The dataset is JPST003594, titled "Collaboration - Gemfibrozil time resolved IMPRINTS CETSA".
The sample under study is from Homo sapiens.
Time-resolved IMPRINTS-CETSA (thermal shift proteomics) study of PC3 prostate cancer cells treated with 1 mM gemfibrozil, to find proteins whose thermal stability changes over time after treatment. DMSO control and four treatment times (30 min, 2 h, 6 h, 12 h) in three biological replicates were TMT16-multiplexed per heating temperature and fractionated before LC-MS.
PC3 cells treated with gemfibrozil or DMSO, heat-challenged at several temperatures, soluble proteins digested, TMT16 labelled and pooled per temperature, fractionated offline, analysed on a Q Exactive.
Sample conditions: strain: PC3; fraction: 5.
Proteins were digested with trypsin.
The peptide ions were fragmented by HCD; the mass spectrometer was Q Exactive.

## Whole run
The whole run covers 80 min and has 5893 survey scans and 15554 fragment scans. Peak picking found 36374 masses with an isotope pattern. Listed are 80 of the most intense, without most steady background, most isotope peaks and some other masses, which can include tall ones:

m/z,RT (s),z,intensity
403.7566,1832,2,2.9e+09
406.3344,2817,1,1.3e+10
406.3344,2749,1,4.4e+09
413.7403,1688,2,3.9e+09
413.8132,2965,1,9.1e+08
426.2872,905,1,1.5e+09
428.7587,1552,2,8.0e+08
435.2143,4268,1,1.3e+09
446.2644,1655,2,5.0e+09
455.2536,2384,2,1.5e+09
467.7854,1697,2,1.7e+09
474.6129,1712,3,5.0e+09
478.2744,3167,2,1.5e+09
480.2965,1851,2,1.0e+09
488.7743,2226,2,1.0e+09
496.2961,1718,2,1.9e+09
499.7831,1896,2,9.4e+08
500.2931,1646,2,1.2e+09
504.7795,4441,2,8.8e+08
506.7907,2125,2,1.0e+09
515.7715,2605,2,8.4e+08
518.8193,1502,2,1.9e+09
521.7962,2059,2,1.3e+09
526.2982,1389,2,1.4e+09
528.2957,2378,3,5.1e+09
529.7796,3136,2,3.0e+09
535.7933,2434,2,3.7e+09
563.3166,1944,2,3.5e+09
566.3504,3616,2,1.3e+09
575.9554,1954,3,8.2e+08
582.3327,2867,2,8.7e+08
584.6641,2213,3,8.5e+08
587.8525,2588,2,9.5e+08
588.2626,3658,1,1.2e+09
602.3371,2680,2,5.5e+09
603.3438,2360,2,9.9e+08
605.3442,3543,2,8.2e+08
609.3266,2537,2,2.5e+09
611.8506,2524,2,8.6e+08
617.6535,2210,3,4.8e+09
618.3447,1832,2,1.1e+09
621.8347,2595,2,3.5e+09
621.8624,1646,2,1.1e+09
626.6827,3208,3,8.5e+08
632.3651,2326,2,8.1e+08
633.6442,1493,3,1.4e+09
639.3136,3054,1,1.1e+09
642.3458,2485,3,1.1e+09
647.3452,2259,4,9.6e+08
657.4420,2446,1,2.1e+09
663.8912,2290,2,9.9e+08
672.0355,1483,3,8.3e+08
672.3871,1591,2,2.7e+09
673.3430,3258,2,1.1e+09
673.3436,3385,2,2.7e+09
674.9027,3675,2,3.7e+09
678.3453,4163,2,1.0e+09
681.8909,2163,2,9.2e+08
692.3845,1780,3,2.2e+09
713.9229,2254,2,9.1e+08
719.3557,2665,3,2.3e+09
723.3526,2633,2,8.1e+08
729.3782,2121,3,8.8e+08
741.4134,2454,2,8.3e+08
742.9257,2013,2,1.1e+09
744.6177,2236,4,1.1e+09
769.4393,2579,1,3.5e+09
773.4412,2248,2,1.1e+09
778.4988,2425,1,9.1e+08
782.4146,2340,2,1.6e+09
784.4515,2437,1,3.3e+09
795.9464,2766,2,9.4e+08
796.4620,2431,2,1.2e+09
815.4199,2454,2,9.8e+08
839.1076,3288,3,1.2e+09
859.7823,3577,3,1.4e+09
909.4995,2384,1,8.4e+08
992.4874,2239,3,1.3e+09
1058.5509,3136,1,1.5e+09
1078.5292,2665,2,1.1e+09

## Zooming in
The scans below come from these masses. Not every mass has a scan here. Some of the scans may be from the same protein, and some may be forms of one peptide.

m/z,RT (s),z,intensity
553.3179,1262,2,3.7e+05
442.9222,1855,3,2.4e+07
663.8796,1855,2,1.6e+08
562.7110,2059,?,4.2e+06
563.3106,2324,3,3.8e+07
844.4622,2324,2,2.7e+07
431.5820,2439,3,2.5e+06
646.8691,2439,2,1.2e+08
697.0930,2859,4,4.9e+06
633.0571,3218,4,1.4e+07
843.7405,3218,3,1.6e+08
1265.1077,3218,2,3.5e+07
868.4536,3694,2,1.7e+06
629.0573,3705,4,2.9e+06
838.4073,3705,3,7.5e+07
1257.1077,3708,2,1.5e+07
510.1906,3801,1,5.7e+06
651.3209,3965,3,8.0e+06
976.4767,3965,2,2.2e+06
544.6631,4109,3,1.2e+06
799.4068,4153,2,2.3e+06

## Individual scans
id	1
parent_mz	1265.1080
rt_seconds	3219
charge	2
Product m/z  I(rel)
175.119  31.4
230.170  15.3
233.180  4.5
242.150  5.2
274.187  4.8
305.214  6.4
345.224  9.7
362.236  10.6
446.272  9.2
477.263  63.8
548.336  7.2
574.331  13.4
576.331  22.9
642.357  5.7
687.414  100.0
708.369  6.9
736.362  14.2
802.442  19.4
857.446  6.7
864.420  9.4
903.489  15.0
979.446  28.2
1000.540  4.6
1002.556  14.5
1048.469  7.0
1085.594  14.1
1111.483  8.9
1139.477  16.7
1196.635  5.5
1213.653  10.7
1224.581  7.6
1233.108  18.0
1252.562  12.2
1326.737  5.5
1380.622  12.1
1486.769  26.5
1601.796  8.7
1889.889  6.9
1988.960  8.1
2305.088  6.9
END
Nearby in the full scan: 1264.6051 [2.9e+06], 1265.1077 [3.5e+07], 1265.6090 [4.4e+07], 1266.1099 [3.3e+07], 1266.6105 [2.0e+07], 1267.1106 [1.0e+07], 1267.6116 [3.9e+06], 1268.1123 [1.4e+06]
First choice: [TMTpro]-GDVC[Carbamidomethyl]QDC[Carbamidomethyl]IQM[Oxidation]VTDIQTAVR
Conf.: 0.99
Fragment assignments: 687.414 [y6]; 477.263 [b2]; 175.119 [y1]; 979.446 [b6]; 1486.769 [y13-64]; 576.331 [b3]; 802.442 [y7]; 1233.108 [parent-64^2]; 1139.477 [b7]; 903.489 [y8]; 1002.556 [y9]; 736.362 [b4]; 1085.594 [y10-64]; 574.331 [y5]; 1252.562 [b8]; 1380.622 [b9]; 1213.653 [y11-64]; 362.236 [b1]; 345.224 [y3]; 864.420 [b5]; 446.272 [y4]; 1111.483 [a7]; 1601.796 [y14-64]; 1988.960 [y17-64]; 548.336 [a3]; 708.369 [a4]; 1889.889 [y16-64]; 305.214 [intact tag]; 1326.737 [y12-64]; 242.150 [int(IQ)]; 274.187 [y2]

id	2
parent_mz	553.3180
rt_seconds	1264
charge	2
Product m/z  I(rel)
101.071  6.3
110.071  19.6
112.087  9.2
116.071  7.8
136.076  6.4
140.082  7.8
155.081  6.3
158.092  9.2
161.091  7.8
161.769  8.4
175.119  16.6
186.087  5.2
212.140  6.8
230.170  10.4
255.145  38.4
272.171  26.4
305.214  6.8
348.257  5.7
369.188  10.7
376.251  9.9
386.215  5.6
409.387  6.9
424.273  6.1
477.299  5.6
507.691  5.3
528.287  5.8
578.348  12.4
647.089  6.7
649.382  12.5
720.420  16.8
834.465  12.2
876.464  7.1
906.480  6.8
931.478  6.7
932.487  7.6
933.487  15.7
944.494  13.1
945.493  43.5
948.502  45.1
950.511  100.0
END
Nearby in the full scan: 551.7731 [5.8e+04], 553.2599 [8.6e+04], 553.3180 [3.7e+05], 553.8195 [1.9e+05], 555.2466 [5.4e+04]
First choice: [TMTpro]-ATTAANPR
Conf.: 0.99
Fragment assignments: 255.145 [y2-17]; 272.171 [y2]; 720.420 [b5]; 175.119 [y1]; 649.382 [b4]; 578.348 [b3]; 834.465 [b6]; 369.188 [y3-17]; 376.251 [b1]; 112.087 [imm. R-17]; 158.092 [y1-17]; 305.214 [intact tag]; 528.287 [y5]; 348.257 [a1]; 386.215 [y3]; 477.299 [b2]

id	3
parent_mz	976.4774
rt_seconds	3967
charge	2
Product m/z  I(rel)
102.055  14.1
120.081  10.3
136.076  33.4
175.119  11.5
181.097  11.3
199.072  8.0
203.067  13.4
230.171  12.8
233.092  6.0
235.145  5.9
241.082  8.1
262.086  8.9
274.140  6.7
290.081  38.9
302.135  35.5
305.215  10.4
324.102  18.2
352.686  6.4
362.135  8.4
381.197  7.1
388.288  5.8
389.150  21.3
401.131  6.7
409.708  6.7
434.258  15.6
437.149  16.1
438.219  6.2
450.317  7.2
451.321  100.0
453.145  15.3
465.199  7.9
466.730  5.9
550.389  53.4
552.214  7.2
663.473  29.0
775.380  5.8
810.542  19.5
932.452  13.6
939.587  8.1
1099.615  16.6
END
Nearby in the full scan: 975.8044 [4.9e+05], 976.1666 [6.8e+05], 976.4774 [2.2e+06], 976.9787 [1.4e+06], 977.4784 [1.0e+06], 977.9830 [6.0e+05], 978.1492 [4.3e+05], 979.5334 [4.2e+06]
First choice: SDVYC[Carbamidomethyl]EVC[Carbamidomethyl]EFLVK[TMTpro]
Conf.: 0.99
Fragment assignments: 451.321 [y1]; 550.389 [y2]; 290.081 [int(C[Carbamidomethyl]E)]; 302.135 [b3]; 136.076 [imm. Y]; 663.473 [y3]; 389.150 [int(C[Carbamidomethyl]EV)]; 810.542 [y4]; 324.102 [int(YC[Carbamidomethyl])]; 1099.615 [y6]; 437.149 [int(C[Carbamidomethyl]EF)]; 453.145 [int(YC[Carbamidomethyl]E)]; 102.055 [imm. E]; 203.067 [b2]; 305.215 [intact tag]; 120.081 [imm. F]; 262.086 [int(C[Carbamidomethyl]E-28)]; 939.587 [y5]; 465.199 [b4]; 552.214 [int(VYC[Carbamidomethyl]E)]; 274.140 [a3]

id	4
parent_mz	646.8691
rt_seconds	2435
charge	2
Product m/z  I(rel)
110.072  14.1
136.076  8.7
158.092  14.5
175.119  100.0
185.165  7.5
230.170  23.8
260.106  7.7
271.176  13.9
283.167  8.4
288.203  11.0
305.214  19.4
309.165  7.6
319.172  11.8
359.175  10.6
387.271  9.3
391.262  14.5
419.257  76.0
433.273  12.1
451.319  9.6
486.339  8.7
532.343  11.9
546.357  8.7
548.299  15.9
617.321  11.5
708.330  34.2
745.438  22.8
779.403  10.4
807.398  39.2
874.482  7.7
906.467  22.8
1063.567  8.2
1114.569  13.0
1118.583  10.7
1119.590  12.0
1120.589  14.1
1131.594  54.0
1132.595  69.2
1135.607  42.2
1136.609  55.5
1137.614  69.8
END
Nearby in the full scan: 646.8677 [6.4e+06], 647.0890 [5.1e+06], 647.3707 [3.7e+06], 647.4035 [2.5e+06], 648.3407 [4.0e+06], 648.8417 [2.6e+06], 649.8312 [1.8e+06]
First choice: [TMTpro]-NEC[Carbamidomethyl]VVVIR
Conf.: 0.99
Fragment assignments: 175.119 [y1]; 419.257 [b1]; 807.398 [b4]; 708.330 [b3]; 745.438 [y6]; 906.467 [b5]; 305.214 [intact tag]; 548.299 [b2]; 391.262 [a1]; 158.092 [y1-17]; 271.176 [y2-17]; 288.203 [y2]; 359.175 [int(C[Carbamidomethyl]VV)]; 779.403 [a4]; 387.271 [y3]; 486.339 [y4]; 260.106 [int(C[Carbamidomethyl]V)]; 874.482 [y7]

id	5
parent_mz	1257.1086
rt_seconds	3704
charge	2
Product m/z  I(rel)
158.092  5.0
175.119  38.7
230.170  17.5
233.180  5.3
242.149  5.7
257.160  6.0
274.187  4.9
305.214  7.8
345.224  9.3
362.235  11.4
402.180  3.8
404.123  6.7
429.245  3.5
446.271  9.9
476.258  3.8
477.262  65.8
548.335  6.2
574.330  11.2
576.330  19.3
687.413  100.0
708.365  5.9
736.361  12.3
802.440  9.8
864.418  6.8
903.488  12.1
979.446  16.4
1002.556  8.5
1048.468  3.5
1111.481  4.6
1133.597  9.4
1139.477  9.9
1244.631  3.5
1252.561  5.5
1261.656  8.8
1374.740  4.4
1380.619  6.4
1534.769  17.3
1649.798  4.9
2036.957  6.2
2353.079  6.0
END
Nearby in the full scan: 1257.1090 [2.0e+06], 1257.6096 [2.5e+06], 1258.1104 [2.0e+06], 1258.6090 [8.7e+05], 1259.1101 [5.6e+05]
Compared with scan 1, the neutral mass is about 16.00 Da lighter. The peaks in common include that scan's y2, y3, y4, y5, y6, y7, y8 and y9.
First choice: [TMTpro]-GDVC[Carbamidomethyl]QDC[Carbamidomethyl]IQMVTDIQTAVR
Conf.: 0.99
Fragment assignments: 687.413 [y6]; 477.262 [b2]; 175.119 [y1]; 576.330 [b3]; 1534.769 [y13]; 979.446 [b6]; 736.361 [b4]; 903.488 [y8]; 362.235 [b1]; 574.330 [y5]; 446.271 [y4]; 1139.477 [b7]; 802.440 [y7]; 1133.597 [y10]; 345.224 [y3]; 1261.656 [y11]; 1002.556 [y9]; 305.214 [intact tag]; 864.418 [b5]; 404.123 [int(C[Carbamidomethyl]QD)]; 1380.619 [b9]; 548.335 [a3]; 2036.957 [y17]; 257.160 [y2-17]; 708.365 [a4]; 242.149 [int(IQ)]; 1252.561 [b8]; 158.092 [y1-17]; 274.187 [y2]; 1649.798 [y14]; 1111.481 [a7]; 1374.740 [y12]; 402.180 [int(C[Carbamidomethyl]IQ)]; 1244.631 [y11-17]; 429.245 [y4-17]

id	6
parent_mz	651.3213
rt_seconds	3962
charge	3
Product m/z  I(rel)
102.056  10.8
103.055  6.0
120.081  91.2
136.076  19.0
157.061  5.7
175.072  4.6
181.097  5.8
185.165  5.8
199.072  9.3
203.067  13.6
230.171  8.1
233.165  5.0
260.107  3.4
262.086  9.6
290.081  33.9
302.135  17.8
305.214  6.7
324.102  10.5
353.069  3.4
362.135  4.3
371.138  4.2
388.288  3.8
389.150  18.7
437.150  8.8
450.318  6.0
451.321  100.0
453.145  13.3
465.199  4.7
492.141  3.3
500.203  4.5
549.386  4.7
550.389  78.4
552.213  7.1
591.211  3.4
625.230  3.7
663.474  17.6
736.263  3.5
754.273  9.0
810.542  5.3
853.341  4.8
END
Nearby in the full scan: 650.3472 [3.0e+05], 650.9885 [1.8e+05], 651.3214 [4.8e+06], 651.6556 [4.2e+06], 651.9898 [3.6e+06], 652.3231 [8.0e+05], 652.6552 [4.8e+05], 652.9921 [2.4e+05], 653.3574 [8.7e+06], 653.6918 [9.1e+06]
Same neutral mass as scan 3, at another charge and at about the same time. Recurring here: scan 3's b2, b3, b4, y1, y2, y3 and y4.
First choice: SDVYC[Carbamidomethyl]EVC[Carbamidomethyl]EFLVK[TMTpro]
Conf.: 0.99
Fragment assignments: 451.321 [y1]; 120.081 [imm. F]; 550.389 [y2]; 290.081 [int(C[Carbamidomethyl]E)]; 136.076 [imm. Y]; 389.150 [int(C[Carbamidomethyl]EV)]; 302.135 [b3]; 663.474 [y3]; 203.067 [b2]; 453.145 [int(YC[Carbamidomethyl]E)]; 102.056 [imm. E]; 324.102 [int(YC[Carbamidomethyl])]; 262.086 [int(C[Carbamidomethyl]E-28)]; 754.273 [b6]; 437.150 [int(C[Carbamidomethyl]EF)]; 552.213 [int(VYC[Carbamidomethyl]E)]; 305.214 [intact tag]; 810.542 [y4]; 853.341 [b7]; 465.199 [b4]; 175.072 [a2]; 371.138 [int(C[Carbamidomethyl]EV-18)]; 625.230 [b5]; 736.263 [b6-18]; 260.107 [int(VC[Carbamidomethyl])]

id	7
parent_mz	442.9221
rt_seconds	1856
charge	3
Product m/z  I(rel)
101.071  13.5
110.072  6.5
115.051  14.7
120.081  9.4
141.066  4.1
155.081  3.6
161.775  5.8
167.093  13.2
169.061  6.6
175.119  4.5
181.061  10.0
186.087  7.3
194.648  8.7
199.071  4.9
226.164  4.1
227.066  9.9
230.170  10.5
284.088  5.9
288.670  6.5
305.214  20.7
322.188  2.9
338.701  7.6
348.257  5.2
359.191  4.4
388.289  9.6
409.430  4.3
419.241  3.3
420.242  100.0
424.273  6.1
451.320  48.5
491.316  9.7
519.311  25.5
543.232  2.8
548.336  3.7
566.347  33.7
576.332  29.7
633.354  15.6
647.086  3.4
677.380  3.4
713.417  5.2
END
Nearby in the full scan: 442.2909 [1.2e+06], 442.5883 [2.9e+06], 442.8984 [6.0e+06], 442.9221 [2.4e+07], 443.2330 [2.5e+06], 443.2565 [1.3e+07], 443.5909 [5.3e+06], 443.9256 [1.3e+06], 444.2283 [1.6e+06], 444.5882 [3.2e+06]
First choice: [TMTpro]-DVGGQDK[TMTpro]
Conf.: 0.99
Fragment assignments: 420.242 [b1]; 451.320 [y1]; 566.347 [y2]; 576.332 [b3]; 519.311 [b2]; 305.214 [intact tag]; 633.354 [b4]; 115.051 [int(GG)]; 101.071 [imm. Q]; 491.316 [a2]; 338.701 [y3-18^2]; 186.087 [int(GQ)]; 226.164 [y1^2]; 548.336 [a3]; 677.380 [y3-17]

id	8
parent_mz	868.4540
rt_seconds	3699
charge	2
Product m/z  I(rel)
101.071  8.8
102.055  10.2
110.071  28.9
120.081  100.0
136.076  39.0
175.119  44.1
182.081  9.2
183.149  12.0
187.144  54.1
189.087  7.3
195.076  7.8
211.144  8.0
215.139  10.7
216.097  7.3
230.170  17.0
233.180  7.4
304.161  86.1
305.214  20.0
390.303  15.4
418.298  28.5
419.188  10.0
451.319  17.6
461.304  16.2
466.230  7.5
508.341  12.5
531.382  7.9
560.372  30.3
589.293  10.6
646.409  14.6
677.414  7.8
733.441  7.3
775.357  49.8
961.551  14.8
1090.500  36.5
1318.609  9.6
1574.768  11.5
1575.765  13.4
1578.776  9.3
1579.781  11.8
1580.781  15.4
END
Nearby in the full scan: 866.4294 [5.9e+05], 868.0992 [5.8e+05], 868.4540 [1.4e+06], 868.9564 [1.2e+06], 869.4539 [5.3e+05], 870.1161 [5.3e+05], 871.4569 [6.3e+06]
First choice: [TMTpro]-ILDSLDLNEDER
Conf.: 0.99
Fragment assignments: 304.161 [y2]; 775.357 [y6]; 175.119 [y1]; 1090.500 [y9]; 418.298 [b1]; 305.214 [intact tag]; 390.303 [a1]; 961.551 [b6]; 646.409 [b3]; 102.055 [imm. E]; 419.188 [y3]; 1318.609 [y11]; 531.382 [b2]; 733.441 [b4]

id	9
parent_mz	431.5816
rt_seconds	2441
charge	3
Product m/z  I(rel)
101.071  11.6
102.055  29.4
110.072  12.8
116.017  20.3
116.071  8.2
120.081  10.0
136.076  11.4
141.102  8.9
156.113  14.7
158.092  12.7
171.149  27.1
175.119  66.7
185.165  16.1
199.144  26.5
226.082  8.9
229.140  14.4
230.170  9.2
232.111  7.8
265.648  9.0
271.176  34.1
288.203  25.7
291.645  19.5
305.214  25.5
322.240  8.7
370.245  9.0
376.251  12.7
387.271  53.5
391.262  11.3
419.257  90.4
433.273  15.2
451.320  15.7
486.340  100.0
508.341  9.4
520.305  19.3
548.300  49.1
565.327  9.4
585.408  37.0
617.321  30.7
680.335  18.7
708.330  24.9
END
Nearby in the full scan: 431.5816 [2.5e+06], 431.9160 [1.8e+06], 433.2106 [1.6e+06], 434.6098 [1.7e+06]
The same neutral mass as scan 4, in a different charge state and at about the same time. Shared peaks include scan 4's b1, b2, b3, y1, y2, y3 and y4.
First choice: [TMTpro]-NEC[Carbamidomethyl]VVVIR
Conf.: 0.99
Fragment assignments: 486.340 [y4]; 419.257 [b1]; 175.119 [y1]; 387.271 [y3]; 548.300 [b2]; 585.408 [y5]; 271.176 [y2-17]; 102.055 [imm. E]; 171.149 [int(VV-28)]; 199.144 [int(VV)]; 288.203 [y2]; 305.214 [intact tag]; 708.330 [b3]; 520.305 [a2]; 680.335 [a3]; 158.092 [y1-17]; 391.262 [a1]; 370.245 [y3-17]

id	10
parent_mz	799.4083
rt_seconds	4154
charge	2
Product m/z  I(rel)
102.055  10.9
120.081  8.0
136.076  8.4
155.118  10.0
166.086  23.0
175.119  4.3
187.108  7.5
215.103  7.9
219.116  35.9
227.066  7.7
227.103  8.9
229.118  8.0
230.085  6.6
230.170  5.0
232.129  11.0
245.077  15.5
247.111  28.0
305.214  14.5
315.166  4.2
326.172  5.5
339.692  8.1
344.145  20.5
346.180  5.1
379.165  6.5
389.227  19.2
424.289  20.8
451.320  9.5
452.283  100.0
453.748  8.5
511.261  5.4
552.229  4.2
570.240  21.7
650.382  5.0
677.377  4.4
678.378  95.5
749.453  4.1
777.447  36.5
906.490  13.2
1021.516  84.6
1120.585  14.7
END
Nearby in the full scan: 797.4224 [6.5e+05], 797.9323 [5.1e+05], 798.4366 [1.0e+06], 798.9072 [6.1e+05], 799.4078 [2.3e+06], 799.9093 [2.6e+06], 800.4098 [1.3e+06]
First choice: [TMTpro]-FPEVEDVVM[Oxidation]VN
Conf.: 0.99
Fragment assignments: 452.283 [b1]; 678.378 [b3]; 1021.516 [b6]; 777.447 [b4]; 219.116 [int(VM[Oxidation]-28)]; 247.111 [int(VM[Oxidation])]; 570.240 [int(PEVED)]; 424.289 [a1]; 344.145 [int(VED)]; 245.077 [int(ED)]; 1120.585 [b7]; 305.214 [intact tag]; 906.490 [b5]; 232.129 [y2]; 102.055 [imm. E]; 227.103 [int(PE)]; 120.081 [imm. F]; 229.118 [int(EV)]; 215.103 [y2-17]; 227.066 [int(ED-18)]; 379.165 [y3]; 326.172 [int(PEV)]; 346.180 [int(VVM[Oxidation])]; 650.382 [a3]; 315.166 [y3-64]; 749.453 [a4]

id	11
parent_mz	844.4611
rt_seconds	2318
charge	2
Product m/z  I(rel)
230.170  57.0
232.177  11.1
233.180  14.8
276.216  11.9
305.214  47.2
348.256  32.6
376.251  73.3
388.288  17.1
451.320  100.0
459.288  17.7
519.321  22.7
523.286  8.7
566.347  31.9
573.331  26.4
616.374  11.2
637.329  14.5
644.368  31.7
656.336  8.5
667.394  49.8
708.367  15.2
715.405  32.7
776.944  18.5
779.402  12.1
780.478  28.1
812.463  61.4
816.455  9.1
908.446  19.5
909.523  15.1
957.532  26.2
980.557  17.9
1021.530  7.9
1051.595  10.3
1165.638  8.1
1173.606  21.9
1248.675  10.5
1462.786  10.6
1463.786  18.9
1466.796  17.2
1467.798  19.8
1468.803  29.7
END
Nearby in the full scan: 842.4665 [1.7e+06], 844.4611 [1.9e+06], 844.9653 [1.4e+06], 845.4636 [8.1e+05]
First choice: [TMTpro]-AM[Oxidation]NAAEITDK[TMTpro]
Conf.: 0.99
Fragment assignments: 451.320 [y1]; 376.251 [b1]; 812.463 [parent-64^2]; 667.394 [y3]; 305.214 [intact tag]; 715.405 [b5-64]; 348.256 [a1]; 566.347 [y2]; 644.368 [b4-64]; 780.478 [y4]; 573.331 [b3-64]; 957.532 [b7-64]; 1173.606 [b9-64]; 908.446 [b6]; 980.557 [y6]; 459.288 [b2-64]; 708.367 [b4]; 909.523 [y5]; 637.329 [b3]; 779.402 [b5]; 1248.675 [y9-64]; 1051.595 [y7]; 523.286 [b2]; 1165.638 [y8]; 1021.530 [b7]

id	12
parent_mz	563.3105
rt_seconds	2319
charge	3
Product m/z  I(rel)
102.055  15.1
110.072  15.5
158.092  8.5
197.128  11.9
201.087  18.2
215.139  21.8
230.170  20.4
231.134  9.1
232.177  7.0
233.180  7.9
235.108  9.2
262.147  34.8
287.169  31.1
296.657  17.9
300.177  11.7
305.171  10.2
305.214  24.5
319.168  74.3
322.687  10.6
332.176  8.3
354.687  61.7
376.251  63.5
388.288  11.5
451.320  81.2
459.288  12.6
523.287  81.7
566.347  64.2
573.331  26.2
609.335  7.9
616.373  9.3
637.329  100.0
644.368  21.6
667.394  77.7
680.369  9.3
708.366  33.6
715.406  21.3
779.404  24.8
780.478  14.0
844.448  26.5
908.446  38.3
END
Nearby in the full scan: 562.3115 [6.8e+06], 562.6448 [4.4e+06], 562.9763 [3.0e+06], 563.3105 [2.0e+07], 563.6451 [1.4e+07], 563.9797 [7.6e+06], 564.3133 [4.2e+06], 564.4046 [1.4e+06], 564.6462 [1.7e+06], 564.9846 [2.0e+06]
The same neutral mass as scan 11, at another charge and at about the same time. The peaks in common include scan 11's b3, b4, b5, b6, y1, y2, y3 and y4.
First choice: [TMTpro]-AM[Oxidation]NAAEITDK[TMTpro]
Conf.: 0.99
Fragment assignments: 637.329 [b3]; 523.287 [b2]; 451.320 [y1]; 667.394 [y3]; 566.347 [y2]; 376.251 [b1]; 908.446 [b6]; 708.366 [b4]; 844.448 [b6-64]; 573.331 [b3-64]; 779.404 [b5]; 305.214 [intact tag]; 215.139 [int(IT)]; 644.368 [b4-64]; 715.406 [b5-64]; 201.087 [int(AE)]; 102.055 [imm. E]; 780.478 [y4]; 459.288 [b2-64]; 197.128 [int(IT-18)]; 680.369 [a4]; 609.335 [a3]

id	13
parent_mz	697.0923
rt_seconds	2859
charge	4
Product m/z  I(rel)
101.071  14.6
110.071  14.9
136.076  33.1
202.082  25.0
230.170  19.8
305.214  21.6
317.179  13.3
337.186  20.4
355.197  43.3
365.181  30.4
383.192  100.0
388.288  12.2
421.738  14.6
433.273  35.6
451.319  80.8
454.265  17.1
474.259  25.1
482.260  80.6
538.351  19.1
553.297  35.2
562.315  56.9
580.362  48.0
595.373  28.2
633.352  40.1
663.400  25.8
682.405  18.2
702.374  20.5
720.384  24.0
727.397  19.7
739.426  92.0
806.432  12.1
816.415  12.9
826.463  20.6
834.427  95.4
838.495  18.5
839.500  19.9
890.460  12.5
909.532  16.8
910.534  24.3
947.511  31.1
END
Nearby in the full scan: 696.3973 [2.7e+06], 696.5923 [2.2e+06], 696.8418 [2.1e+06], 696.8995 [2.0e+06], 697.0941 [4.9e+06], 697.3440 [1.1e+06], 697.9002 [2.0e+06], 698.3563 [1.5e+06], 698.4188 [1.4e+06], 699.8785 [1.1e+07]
First choice: [TMTpro]-QEASNLLQESNC[Carbamidomethyl]SQYM[Oxidation]EK[TMTpro] with an M+2 precursor
Conf.: 0.95
Fragment assignments: 834.427 [b5]; 451.319 [y1]; 562.315 [b2]; 580.362 [y2]; 355.197 [y3-18^2]; 633.352 [b3]; 433.273 [b1]; 136.076 [imm. Y]; 947.511 [b6]; 663.400 [y3-64]; 202.082 [int(SN)]; 720.384 [b4]; 305.214 [intact tag]; 826.463 [y4-64]; 702.374 [b4-18]; 727.397 [y3]; 101.071 [imm. Q]; 816.415 [b5-18]; 890.460 [y4]; 806.432 [a5]

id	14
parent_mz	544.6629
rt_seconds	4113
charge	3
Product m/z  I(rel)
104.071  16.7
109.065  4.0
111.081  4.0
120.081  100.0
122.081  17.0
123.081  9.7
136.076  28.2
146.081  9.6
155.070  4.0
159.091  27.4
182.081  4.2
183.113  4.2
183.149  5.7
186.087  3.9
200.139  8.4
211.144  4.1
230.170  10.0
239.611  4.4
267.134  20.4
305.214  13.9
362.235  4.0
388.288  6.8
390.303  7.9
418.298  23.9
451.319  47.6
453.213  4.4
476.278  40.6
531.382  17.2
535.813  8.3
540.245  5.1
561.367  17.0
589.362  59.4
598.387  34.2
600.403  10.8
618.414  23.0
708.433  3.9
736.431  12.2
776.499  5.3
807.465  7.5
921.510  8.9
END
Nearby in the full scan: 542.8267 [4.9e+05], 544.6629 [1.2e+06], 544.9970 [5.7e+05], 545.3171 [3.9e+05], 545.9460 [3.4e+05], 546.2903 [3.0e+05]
First choice: [TMTpro]-GNIFANLFK[TMTpro]
Conf.: 0.99
Fragment assignments: 120.081 [imm. F]; 589.362 [b3]; 451.319 [y1]; 476.278 [b2]; 598.387 [y2]; 561.367 [a3]; 305.214 [intact tag]; 736.431 [b4]; 921.510 [b6]; 807.465 [b5]; 362.235 [b1]; 708.433 [a4]; 186.087 [int(AN)]

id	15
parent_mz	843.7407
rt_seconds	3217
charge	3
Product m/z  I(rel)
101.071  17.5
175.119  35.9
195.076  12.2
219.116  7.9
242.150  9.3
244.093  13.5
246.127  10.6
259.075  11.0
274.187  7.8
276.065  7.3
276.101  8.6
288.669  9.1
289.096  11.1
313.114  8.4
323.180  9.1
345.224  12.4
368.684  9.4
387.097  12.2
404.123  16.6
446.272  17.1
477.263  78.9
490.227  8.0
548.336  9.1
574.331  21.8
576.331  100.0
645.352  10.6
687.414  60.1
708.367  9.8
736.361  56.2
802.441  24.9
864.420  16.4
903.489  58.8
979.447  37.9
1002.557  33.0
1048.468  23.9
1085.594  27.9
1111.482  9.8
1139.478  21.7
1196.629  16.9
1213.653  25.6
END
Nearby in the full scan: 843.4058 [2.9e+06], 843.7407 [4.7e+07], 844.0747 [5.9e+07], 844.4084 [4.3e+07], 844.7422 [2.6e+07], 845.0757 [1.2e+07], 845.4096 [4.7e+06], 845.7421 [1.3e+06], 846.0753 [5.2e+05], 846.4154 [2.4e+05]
Same neutral mass as scan 1, at another charge and at about the same time. Recurring here: that scan's y2, y3, y4, y5, y6, y7, y8 and y9.
First choice: [TMTpro]-GDVC[Carbamidomethyl]QDC[Carbamidomethyl]IQM[Oxidation]VTDIQTAVR
Conf.: 0.99
Fragment assignments: 576.331 [b3]; 477.263 [b2]; 687.414 [y6]; 903.489 [y8]; 736.361 [b4]; 979.447 [b6]; 175.119 [y1]; 1002.557 [y9]; 1085.594 [y10-64]; 1213.653 [y11-64]; 802.441 [y7]; 574.331 [y5]; 1139.478 [b7]; 101.071 [imm. Q]; 446.272 [y4]; 404.123 [int(C[Carbamidomethyl]QD)]; 864.420 [b5]; 244.093 [int(QD)]; 345.224 [y3]; 289.096 [int(C[Carbamidomethyl]Q)]; 1111.482 [a7]; 708.367 [a4]; 242.150 [int(IQ)]; 548.336 [a3]; 276.101 [int(QM[Oxidation])]; 274.187 [y2]; 276.065 [int(DC[Carbamidomethyl])]

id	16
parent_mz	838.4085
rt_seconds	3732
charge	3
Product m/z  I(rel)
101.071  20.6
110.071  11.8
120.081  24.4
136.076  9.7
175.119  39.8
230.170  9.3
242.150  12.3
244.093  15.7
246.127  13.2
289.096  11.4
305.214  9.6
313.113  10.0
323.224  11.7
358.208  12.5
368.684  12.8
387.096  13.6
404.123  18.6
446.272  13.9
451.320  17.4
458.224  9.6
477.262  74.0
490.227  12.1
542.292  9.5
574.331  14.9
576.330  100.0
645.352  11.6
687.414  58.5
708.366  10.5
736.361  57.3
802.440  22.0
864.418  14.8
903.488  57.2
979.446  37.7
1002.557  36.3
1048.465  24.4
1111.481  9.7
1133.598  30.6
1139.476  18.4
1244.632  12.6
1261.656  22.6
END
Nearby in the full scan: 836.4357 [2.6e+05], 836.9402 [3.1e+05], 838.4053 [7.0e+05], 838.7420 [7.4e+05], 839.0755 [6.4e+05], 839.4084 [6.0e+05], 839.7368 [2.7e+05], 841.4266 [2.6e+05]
The same neutral mass as scan 5, at another charge and at about the same time. Recurring here: scan 5's y4, y5, y6, y7, y8, y9, y10 and y11.
First choice: [TMTpro]-GDVC[Carbamidomethyl]QDC[Carbamidomethyl]IQMVTDIQTAVR
Conf.: 0.99
Fragment assignments: 576.330 [b3]; 477.262 [b2]; 687.414 [y6]; 736.361 [b4]; 903.488 [y8]; 175.119 [y1]; 979.446 [b6]; 1002.557 [y9]; 1133.598 [y10]; 1261.656 [y11]; 802.440 [y7]; 101.071 [imm. Q]; 404.123 [int(C[Carbamidomethyl]QD)]; 1139.476 [b7]; 244.093 [int(QD)]; 574.331 [y5]; 864.418 [b5]; 446.272 [y4]; 1244.632 [y11-17]; 242.150 [int(IQ)]; 289.096 [int(C[Carbamidomethyl]Q)]; 708.366 [a4]; 1111.481 [a7]; 458.224 [int(TDIQ)]; 305.214 [intact tag]

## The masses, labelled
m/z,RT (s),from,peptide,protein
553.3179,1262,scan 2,[TMTpro]-ATTAANPR,LGMN
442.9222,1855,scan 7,[TMTpro]-DVGGQDK[TMTpro],ARF1 (or a close relative)
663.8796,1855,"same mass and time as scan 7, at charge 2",[TMTpro]-DVGGQDK[TMTpro],ARF1 (or a close relative)
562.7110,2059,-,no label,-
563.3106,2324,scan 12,[TMTpro]-AM[Oxidation]NAAEITDK[TMTpro],ARF1 (or a close relative)
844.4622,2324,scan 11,[TMTpro]-AM[Oxidation]NAAEITDK[TMTpro],ARF1 (or a close relative)
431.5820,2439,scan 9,[TMTpro]-NEC[Carbamidomethyl]VVVIR,EIF2S1
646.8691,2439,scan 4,[TMTpro]-NEC[Carbamidomethyl]VVVIR,EIF2S1
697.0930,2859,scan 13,[TMTpro]-QEASNLLQESNC[Carbamidomethyl]SQYM[Oxidation]EK[TMTpro] with an M+2 precursor,CUL2
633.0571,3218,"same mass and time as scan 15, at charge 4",[TMTpro]-GDVC[Carbamidomethyl]QDC[Carbamidomethyl]IQM[Oxidation]VTDIQTAVR,PSAP
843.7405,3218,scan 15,[TMTpro]-GDVC[Carbamidomethyl]QDC[Carbamidomethyl]IQM[Oxidation]VTDIQTAVR,PSAP
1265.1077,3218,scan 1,[TMTpro]-GDVC[Carbamidomethyl]QDC[Carbamidomethyl]IQM[Oxidation]VTDIQTAVR,PSAP
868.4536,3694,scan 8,[TMTpro]-ILDSLDLNEDER,EIF2S1
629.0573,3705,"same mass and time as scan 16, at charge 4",[TMTpro]-GDVC[Carbamidomethyl]QDC[Carbamidomethyl]IQMVTDIQTAVR,PSAP
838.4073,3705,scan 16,[TMTpro]-GDVC[Carbamidomethyl]QDC[Carbamidomethyl]IQMVTDIQTAVR,PSAP
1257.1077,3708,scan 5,[TMTpro]-GDVC[Carbamidomethyl]QDC[Carbamidomethyl]IQMVTDIQTAVR,PSAP
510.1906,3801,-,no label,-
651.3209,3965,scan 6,SDVYC[Carbamidomethyl]EVC[Carbamidomethyl]EFLVK[TMTpro],PSAP
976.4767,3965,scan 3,SDVYC[Carbamidomethyl]EVC[Carbamidomethyl]EFLVK[TMTpro],PSAP
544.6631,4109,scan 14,[TMTpro]-GNIFANLFK[TMTpro],ARF1
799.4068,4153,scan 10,[TMTpro]-FPEVEDVVM[Oxidation]VN,EIF2S1

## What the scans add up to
- Scans 1, 3, 5, 6, 15 and 16: 2 peptides of Prosaposin (PSAP, P07602). These scans cover residues 195-213 and 311-323 of its 524 residues.
- Scans 4, 8, 9 and 10: 3 peptides of Eukaryotic translation initiation factor 2 subunit 1 (EIF2S1, P05198). These scans cover residues 13-23, 68-75 and 162-173 of its 315 residues.
- Scans 7, 11, 12 and 14: 3 peptides of ADP-ribosylation factor 1 (ARF1, P84077). These scans cover residues 2-10, 67-73 and 133-142 of its 181 residues. 2 of the peptides could also come from a close relative.